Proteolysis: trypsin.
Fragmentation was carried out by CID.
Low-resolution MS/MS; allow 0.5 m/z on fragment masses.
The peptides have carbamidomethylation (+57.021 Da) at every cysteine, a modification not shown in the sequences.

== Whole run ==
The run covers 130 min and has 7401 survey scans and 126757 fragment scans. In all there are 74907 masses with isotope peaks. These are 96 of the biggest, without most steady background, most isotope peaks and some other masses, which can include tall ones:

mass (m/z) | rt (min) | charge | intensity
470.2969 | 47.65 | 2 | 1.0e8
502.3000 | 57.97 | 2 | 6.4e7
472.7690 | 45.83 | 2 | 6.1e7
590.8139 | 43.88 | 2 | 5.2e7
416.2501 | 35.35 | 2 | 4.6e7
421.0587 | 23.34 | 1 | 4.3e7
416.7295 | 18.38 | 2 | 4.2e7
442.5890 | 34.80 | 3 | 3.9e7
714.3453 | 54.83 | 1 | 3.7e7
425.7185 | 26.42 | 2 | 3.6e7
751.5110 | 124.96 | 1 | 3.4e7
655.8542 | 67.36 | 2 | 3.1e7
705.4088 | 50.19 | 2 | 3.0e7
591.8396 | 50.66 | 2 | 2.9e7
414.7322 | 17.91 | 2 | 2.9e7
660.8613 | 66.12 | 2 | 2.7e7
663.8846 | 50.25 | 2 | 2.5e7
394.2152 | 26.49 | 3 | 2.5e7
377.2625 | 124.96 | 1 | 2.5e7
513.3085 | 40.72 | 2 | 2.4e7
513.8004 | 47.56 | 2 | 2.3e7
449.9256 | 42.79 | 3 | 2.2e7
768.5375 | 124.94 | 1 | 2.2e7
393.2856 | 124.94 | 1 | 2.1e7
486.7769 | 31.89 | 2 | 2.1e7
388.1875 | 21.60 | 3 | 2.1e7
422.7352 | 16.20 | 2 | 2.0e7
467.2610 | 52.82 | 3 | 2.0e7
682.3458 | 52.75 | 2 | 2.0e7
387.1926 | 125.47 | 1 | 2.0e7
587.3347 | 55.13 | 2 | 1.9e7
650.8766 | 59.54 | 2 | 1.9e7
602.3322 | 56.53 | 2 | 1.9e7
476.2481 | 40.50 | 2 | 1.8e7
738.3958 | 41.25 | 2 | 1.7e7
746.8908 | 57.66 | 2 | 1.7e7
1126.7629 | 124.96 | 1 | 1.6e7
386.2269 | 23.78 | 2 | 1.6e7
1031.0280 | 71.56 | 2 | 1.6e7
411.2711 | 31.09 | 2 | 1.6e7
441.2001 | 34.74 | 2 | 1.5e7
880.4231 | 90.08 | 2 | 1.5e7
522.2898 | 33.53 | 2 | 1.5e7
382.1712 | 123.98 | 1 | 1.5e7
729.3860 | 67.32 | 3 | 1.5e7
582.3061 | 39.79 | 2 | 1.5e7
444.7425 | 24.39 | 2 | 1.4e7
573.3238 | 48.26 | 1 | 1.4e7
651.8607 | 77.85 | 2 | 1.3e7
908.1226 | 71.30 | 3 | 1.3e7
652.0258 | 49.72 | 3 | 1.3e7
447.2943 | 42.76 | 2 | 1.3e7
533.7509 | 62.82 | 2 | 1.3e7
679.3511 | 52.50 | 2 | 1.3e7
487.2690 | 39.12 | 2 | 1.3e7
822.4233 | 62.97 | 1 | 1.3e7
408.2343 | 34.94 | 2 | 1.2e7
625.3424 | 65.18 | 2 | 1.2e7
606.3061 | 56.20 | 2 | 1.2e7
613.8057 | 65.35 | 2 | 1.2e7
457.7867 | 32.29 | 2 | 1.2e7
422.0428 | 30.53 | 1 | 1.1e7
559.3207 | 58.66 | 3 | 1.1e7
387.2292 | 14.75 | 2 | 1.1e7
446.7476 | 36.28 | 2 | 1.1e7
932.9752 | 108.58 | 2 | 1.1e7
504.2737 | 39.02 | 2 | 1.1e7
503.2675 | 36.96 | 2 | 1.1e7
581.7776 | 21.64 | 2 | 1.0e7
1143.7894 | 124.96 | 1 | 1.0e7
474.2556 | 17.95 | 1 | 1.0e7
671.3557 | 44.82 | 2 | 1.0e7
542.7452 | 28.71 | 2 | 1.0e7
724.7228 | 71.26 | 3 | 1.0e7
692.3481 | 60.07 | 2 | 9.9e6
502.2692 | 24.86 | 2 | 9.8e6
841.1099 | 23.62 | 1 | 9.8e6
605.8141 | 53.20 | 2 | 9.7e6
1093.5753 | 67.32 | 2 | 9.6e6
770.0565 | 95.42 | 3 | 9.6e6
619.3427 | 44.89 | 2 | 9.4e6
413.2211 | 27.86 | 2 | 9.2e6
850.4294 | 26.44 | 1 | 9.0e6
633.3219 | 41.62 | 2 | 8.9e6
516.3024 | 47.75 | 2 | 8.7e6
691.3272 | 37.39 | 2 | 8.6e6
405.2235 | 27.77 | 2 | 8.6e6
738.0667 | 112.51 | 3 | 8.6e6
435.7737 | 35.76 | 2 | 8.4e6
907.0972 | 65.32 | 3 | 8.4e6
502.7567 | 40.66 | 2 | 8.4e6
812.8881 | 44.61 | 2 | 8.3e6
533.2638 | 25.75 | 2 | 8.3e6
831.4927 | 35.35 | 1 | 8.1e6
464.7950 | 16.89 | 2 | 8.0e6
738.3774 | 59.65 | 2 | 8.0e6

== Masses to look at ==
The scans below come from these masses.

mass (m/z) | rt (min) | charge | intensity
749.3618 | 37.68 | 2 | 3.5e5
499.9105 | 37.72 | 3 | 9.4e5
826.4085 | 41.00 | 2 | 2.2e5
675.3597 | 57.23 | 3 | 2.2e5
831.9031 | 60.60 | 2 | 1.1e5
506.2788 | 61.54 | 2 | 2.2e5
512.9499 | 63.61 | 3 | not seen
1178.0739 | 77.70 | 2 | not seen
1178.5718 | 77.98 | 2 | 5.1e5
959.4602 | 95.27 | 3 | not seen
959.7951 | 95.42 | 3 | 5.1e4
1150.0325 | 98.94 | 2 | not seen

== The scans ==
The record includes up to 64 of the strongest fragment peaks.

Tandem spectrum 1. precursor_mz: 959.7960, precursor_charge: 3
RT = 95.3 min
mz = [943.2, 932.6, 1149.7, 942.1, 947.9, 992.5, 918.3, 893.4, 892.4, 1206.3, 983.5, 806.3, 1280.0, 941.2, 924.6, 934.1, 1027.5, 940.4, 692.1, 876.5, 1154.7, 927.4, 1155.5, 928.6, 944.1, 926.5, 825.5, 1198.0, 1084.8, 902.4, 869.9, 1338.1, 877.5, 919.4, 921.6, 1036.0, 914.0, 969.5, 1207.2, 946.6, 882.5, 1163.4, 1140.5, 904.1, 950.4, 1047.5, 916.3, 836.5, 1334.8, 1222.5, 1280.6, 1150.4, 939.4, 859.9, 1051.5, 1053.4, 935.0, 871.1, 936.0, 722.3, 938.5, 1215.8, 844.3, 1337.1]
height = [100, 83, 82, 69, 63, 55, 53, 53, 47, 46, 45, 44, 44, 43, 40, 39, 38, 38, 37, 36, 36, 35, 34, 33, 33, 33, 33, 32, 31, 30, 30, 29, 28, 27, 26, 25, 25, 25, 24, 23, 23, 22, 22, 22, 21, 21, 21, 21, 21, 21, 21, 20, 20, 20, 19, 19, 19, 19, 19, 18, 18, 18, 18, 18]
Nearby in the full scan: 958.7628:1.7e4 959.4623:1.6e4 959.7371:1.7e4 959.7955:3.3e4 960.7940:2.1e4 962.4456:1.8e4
Ions assigned: {"y6": 692.1, "y7": 806.3, "y8": 893.4, "y25+++": 926.5, "b8": 825.5, "b9": 938.5, "b10": 1051.5, "b17++": 943.2, "b19++": 1036.0, "b21++": 1149.7, "b23++": 1280.0, "b24++": 1337.1, "y9 or b18++": 992.5}
Best hit: VHETGDVSILPEMSFELVSNLMEDGK with an M+1 precursor
Certainty: probable, 90%

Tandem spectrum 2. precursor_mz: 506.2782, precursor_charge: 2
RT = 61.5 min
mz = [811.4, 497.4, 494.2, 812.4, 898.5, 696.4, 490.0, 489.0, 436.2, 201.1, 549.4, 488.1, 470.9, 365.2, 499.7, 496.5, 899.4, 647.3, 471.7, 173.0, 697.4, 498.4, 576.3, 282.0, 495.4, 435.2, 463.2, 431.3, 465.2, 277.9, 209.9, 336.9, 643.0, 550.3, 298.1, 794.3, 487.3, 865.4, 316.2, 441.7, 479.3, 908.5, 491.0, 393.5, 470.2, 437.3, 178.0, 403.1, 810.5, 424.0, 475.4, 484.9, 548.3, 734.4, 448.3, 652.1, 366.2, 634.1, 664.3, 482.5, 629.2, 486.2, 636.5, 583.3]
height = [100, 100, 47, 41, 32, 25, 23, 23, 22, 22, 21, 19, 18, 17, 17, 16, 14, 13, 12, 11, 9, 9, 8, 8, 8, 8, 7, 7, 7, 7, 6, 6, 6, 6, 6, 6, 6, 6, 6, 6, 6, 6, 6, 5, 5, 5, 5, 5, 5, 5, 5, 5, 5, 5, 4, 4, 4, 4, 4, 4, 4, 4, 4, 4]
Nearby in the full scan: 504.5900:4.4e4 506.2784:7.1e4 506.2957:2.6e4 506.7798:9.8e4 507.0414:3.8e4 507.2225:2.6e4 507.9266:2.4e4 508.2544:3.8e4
Ions assigned: {"y3": 365.2, "y4": 436.2, "y5": 549.4, "y6": 696.4, "y7": 811.4, "y8": 898.5, "b2": 201.1, "b3": 316.2, "b4": 463.2, "b5": 576.3, "b6": 647.3, "b8": 865.4, "b3-H2O": 298.1, "b6-H2O": 629.2, "a2": 173.0, "a4": 435.2, "p-H2O++": 497.4, "y3 M+1": 366.2, "y4 M+1": 437.3, "y5 M+1": 550.3, "y6 M+1": 697.4, "y7 M+1": 812.4, "y8 M+1": 899.4}
Best hit: LSDFLAFAK
Certainty: secure, 99%

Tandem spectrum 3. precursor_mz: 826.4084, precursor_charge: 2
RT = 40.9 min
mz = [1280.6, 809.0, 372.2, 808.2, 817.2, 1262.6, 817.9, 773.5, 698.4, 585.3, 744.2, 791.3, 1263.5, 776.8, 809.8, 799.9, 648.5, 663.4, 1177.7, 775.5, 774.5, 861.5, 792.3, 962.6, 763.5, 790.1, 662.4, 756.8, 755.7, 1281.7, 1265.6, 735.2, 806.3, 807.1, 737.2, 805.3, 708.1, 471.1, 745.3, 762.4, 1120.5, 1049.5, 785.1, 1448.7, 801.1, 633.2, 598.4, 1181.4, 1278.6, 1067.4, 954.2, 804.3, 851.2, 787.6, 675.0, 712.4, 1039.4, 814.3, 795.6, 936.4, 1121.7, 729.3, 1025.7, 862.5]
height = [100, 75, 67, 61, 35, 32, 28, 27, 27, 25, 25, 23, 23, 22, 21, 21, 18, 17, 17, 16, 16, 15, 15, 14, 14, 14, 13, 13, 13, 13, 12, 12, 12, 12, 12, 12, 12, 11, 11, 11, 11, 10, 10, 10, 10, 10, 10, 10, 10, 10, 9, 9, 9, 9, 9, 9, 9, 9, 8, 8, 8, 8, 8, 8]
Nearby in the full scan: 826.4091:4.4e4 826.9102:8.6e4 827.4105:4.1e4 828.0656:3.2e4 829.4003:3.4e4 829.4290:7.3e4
Ions assigned: {"y4": 372.2, "y5": 471.1, "y6": 585.3, "y7": 698.4, "y8": 861.5, "y9": 962.6, "y11": 1120.5, "y12": 1177.7, "y13": 1278.6, "y15++": 755.7, "b9": 791.3, "b10": 954.2, "b11": 1067.4, "b12": 1181.4, "b13": 1280.6, "b15": 1448.7, "b10-H2O": 936.4, "b11-H2O": 1049.5, "b13-H2O": 1262.6, "p-H2O++": 817.2, "b9 M+1": 792.3, "y8 M+1": 862.5, "y11 M+1": 1121.7, "b13 M+1": 1281.7}
Best hit: AACATGGTTYLNVPAGK
Certainty: secure, 99%

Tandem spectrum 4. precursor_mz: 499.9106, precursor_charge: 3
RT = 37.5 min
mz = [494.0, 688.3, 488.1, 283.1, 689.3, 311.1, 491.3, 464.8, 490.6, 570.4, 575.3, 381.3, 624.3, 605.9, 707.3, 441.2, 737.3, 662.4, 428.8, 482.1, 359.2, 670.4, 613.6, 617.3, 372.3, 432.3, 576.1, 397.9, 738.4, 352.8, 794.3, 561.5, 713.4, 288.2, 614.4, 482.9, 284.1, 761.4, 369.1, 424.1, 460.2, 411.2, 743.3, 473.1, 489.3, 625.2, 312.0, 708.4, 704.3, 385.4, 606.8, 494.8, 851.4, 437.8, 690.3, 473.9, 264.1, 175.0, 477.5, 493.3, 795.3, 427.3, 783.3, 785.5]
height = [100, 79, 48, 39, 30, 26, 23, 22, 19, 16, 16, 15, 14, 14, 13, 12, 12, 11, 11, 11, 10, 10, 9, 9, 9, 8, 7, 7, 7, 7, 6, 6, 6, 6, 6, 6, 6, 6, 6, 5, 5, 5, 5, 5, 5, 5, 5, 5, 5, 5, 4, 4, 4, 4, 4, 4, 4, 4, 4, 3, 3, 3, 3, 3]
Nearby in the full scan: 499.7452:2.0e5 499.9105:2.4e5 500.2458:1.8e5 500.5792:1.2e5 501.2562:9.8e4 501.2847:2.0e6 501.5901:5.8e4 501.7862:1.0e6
Ions assigned: {"y1": 175.0, "y2": 288.2, "y3": 359.2, "y4": 488.1, "y5": 617.3, "y6": 704.3, "y6++": 352.8, "y7": 761.4, "y7++": 381.3, "y8++": 437.8, "b6": 737.3, "b7": 794.3, "b8++": 441.2, "b10++": 570.4, "b11++": 605.9, "b12++": 662.4, "y7-H2O++": 372.3, "y8-H2O++": 428.8, "b4-H2O": 491.3, "b8-H2O++": 432.3, "b5 or y11++": 624.3, "p-H2O+++": 494.0, "y4 M+1": 489.3, "b6 M+1": 738.4, "b7 M+1": 795.3}
Best hit: HIEEDLGSEEALR
Certainty: secure, 99%

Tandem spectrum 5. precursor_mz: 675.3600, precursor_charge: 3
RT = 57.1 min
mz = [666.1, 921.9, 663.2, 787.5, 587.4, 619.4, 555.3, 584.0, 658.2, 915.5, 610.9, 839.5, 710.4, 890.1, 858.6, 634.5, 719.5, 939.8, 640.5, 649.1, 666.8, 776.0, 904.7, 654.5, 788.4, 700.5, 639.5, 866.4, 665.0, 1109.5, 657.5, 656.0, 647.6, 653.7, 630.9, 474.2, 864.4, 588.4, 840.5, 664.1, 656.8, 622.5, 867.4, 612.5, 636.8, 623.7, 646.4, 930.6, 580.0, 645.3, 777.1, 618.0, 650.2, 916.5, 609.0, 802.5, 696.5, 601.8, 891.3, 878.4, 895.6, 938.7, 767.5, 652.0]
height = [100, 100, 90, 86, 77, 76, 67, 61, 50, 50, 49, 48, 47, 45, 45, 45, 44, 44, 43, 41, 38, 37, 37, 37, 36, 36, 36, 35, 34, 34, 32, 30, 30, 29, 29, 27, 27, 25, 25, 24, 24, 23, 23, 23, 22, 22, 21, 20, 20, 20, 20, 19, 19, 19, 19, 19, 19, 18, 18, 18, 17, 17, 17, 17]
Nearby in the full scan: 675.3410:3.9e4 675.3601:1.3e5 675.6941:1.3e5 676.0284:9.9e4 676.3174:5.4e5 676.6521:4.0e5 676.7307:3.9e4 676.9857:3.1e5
Ions assigned: {"y4": 474.2, "y5": 587.4, "y6": 700.5, "y7": 787.5, "y8": 858.6, "y9": 915.5, "y11++": 580.0, "y12++": 636.8, "y13++": 665.0, "y17++": 904.7, "b6": 696.5, "b8": 866.4, "b10": 1109.5, "b10++": 555.3, "b11++": 584.0, "b12++": 619.4, "b13++": 663.2, "b14++": 719.5, "b15++": 776.0, "b17++": 890.1, "b18++": 939.8, "b18-H2O++": 930.6, "y5 M+1": 588.4, "y7 M+1": 788.4, "b8 M+1": 867.4, "y9 M+1": 916.5}
Best hit: SELTHQGLNEGASLIEVVK
Certainty: secure, 99%

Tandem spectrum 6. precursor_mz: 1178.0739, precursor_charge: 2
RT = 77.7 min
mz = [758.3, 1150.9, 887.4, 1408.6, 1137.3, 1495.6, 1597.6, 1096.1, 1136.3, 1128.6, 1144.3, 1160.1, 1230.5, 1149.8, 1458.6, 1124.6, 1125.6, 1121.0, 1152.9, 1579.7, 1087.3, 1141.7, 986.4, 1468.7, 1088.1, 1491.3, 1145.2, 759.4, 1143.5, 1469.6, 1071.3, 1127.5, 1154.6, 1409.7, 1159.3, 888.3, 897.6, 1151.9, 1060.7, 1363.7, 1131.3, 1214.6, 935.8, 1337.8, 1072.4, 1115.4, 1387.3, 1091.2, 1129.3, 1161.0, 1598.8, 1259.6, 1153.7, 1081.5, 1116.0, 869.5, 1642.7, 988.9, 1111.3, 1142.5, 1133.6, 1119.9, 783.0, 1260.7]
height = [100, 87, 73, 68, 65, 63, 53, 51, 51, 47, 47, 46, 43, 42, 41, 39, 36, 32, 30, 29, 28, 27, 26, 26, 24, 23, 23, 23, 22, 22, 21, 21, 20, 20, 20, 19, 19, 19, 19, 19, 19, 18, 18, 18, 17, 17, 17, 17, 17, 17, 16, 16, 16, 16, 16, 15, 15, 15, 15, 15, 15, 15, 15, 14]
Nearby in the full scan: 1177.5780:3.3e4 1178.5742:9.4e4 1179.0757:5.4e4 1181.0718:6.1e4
Ions assigned: {"y7": 758.3, "y8": 887.4, "y9": 986.4, "y10": 1115.4, "y11": 1230.5, "y13": 1458.6, "y15": 1642.7, "y20++": 1128.6, "b8": 897.6, "b13": 1468.7, "b14": 1597.6, "b14-H2O": 1579.7, "y7 M+1": 759.4, "y8 M+1": 888.3, "b13 M+1": 1469.6, "b14 M+1": 1598.8}
Best hit: VYSSYLALDLDEVEPCISGPK
Certainty: probable, 90%

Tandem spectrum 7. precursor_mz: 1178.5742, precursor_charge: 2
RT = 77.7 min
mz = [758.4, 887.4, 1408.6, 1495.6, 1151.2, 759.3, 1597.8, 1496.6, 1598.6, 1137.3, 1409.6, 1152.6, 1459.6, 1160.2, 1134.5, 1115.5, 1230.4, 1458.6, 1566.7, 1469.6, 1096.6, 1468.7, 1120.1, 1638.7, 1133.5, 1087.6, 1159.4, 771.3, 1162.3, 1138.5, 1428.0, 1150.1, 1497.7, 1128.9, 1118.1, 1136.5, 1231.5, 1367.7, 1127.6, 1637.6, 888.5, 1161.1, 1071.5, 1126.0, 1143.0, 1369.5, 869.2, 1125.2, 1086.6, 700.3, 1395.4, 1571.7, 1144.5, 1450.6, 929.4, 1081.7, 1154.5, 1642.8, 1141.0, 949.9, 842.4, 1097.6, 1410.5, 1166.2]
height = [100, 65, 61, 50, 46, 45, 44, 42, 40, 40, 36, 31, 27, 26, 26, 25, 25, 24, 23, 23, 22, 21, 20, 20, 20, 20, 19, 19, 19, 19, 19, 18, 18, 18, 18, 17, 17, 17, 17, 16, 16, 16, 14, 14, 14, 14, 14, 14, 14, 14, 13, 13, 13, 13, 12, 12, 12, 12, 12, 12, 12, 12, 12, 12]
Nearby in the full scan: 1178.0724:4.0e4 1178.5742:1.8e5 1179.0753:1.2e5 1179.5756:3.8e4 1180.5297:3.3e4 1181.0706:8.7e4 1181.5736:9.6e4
Ions assigned: {"y7": 758.4, "y8": 887.4, "y10": 1115.5, "y11": 1230.4, "y13": 1458.6, "y14": 1571.7, "y15": 1642.8, "b12": 1369.5, "b13": 1468.7, "b14": 1597.8, "y7 M+1": 759.3, "y8 M+1": 888.5, "y11 M+1": 1231.5, "b13 M+1": 1469.6, "b14 M+1": 1598.6}
Best hit: VYSSYLALDLDEVEPCISGPK with an M+1 precursor
Certainty: probable, 90%

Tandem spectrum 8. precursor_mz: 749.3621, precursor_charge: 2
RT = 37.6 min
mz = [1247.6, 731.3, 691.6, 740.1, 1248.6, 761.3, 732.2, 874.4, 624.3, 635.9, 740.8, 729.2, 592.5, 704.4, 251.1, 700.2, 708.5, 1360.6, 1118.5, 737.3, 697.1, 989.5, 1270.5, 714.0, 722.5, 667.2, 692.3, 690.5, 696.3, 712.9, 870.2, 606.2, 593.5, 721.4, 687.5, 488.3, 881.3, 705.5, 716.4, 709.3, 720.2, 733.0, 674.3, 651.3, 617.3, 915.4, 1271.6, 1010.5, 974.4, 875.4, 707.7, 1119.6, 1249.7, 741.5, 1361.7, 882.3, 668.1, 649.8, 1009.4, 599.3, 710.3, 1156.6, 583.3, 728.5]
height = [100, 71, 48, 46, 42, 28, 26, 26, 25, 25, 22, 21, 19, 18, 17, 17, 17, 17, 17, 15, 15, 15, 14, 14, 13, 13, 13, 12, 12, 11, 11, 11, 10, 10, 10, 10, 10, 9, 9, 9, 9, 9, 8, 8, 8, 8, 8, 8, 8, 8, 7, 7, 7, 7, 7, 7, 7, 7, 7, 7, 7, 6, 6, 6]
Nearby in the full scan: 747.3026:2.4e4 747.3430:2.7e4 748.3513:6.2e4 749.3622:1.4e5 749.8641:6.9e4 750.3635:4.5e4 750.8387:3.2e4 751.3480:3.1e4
The same neutral mass as scan 4, in a different charge state and at about the same time. Recurring here: that scan's b6, y4, y5, y6 and y7.
Ions assigned: {"y4": 488.3, "y5": 617.3, "y6": 704.4, "y7": 761.3, "y8": 874.4, "y9": 989.5, "y10": 1118.5, "y11": 1247.6, "y12": 1360.6, "b2": 251.1, "b6": 737.3, "b8": 881.3, "b9": 1010.5, "y5-H2O": 599.3, "b5-H2O": 606.2, "b5 or y11++": 624.3, "p-H2O++": 740.1, "y6 M+1": 705.5, "y8 M+1": 875.4, "b8 M+1": 882.3, "y10 M+1": 1119.6, "y11 M+1": 1248.6, "y12 M+1": 1361.7}
Best hit: HIEEDLGSEEALR
Certainty: secure, 99%

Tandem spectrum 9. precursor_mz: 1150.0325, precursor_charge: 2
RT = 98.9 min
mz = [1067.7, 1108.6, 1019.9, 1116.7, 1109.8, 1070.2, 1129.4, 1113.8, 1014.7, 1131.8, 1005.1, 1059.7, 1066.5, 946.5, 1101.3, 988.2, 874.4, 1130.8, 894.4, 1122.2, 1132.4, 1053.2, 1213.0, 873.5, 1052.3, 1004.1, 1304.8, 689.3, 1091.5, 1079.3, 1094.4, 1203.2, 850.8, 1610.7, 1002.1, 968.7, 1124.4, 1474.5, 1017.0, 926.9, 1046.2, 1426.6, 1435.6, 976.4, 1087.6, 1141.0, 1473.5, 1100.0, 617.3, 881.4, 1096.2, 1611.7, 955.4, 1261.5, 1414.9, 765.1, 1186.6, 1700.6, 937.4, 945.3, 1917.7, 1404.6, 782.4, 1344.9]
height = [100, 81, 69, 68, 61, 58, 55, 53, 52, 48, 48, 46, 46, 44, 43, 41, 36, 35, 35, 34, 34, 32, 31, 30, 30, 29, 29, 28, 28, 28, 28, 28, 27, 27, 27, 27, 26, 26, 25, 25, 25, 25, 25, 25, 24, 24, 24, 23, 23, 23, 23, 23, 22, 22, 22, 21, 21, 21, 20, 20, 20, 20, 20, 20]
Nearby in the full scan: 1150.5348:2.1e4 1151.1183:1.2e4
Ions assigned: nothing assigned
Best hit: no peptide assigned

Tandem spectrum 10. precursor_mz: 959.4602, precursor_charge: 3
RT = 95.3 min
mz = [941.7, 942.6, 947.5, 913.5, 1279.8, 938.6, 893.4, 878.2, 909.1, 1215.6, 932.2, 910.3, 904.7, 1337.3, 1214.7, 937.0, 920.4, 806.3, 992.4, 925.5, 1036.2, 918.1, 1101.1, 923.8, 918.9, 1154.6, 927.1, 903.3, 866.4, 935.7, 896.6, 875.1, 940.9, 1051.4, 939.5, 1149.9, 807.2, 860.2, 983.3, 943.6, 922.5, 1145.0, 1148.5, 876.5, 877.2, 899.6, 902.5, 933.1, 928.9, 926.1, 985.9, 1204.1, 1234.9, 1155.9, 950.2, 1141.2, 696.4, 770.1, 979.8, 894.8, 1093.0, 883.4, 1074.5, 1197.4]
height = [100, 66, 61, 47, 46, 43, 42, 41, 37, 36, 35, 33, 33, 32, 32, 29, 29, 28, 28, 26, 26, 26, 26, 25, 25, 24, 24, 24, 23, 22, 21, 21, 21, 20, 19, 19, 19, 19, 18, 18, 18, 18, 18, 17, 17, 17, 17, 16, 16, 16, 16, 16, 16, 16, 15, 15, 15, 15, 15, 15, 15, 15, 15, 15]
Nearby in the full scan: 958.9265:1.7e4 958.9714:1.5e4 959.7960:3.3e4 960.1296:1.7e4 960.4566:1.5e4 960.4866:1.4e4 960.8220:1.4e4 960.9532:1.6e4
Ions assigned: {"y7": 806.3, "y8": 893.4, "y9": 992.4, "y16++": 913.5, "b9": 938.6, "b10": 1051.4, "b11": 1148.5, "b19++": 1036.2, "b20++": 1093.0, "b22++": 1215.6, "b23++": 1279.8, "b24++": 1337.3, "y7 M+1": 807.2, "b9 M+1": 939.5}
Best hit: VHETGDVSILPEMSFELVSNLMEDGK
Certainty: probable, 90%

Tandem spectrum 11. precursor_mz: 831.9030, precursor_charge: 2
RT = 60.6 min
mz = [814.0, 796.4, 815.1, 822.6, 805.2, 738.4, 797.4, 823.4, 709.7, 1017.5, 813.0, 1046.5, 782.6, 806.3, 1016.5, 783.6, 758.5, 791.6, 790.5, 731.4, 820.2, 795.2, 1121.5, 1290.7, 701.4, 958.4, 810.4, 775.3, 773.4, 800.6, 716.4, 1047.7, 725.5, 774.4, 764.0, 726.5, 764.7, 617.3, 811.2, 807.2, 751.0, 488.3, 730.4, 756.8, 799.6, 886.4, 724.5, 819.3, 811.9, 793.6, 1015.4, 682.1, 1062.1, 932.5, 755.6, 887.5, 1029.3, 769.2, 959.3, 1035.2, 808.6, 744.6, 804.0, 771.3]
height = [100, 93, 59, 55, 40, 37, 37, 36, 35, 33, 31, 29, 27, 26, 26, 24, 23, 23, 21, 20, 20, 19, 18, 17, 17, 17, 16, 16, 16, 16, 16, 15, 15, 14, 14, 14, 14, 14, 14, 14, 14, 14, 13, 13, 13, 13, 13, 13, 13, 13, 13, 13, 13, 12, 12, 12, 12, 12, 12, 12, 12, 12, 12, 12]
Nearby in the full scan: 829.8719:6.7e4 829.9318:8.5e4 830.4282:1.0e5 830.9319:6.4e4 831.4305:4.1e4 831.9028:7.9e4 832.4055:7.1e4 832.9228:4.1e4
Ions assigned: {"y6": 716.4, "y8": 932.5, "y9": 1046.5, "y11": 1290.7, "y13++": 709.7, "b6": 617.3, "b7": 731.4, "b5 or y4": 488.3, "p-H2O++": 822.6, "y9 M+1": 1047.7}
Best hit: LMGADENSEDLSILR
Certainty: secure, 99%

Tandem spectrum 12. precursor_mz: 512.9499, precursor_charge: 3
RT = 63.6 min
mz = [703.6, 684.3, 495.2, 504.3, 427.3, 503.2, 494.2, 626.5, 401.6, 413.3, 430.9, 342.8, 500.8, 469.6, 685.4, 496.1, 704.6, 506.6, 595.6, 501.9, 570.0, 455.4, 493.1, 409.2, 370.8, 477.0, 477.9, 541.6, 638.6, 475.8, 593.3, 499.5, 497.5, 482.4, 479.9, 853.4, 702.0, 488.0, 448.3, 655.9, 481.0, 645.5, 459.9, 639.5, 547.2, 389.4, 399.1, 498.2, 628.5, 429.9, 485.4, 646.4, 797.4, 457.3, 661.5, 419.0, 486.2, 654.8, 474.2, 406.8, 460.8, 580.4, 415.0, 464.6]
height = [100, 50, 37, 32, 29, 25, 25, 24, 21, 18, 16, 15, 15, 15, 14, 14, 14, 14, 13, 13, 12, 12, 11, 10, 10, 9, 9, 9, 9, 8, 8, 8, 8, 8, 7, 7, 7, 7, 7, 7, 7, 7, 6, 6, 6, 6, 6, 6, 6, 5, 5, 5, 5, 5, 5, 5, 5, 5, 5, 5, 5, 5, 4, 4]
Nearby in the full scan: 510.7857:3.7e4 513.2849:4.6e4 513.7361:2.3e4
Ions assigned: {"y7": 684.3, "y7++": 342.8, "y8": 797.4, "y10++": 541.6, "y12++": 654.8, "y13++": 703.6, "y13+++": 469.6, "b5": 593.3, "b6++": 370.8, "b7": 853.4, "b7++": 427.3, "b8++": 475.8, "y7 M+1": 685.4}
Best hit: MPNLHFLPVNLGGK
Certainty: uncertain, 50%
Not ruled out: MPNLHFIPVNLGGK, uncertain, 50%
Mass alone cannot separate the I and L versions.

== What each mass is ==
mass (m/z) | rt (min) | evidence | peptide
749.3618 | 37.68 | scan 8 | HIEEDLGSEEALR
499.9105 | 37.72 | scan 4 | HIEEDLGSEEALR
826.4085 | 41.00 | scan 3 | AACATGGTTYLNVPAGK
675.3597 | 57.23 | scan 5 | SELTHQGLNEGASLIEVVK
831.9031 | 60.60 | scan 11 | LMGADENSEDLSILR
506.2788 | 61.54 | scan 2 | LSDFLAFAK
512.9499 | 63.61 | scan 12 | MPNLHFLPVNLGGK (I or L uncertain)
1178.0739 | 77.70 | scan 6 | VYSSYLALDLDEVEPCISGPK
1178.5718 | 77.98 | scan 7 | VYSSYLALDLDEVEPCISGPK with an M+1 precursor
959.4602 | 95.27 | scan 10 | VHETGDVSILPEMSFELVSNLMEDGK
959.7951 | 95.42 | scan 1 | VHETGDVSILPEMSFELVSNLMEDGK with an M+1 precursor
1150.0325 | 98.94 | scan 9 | unassigned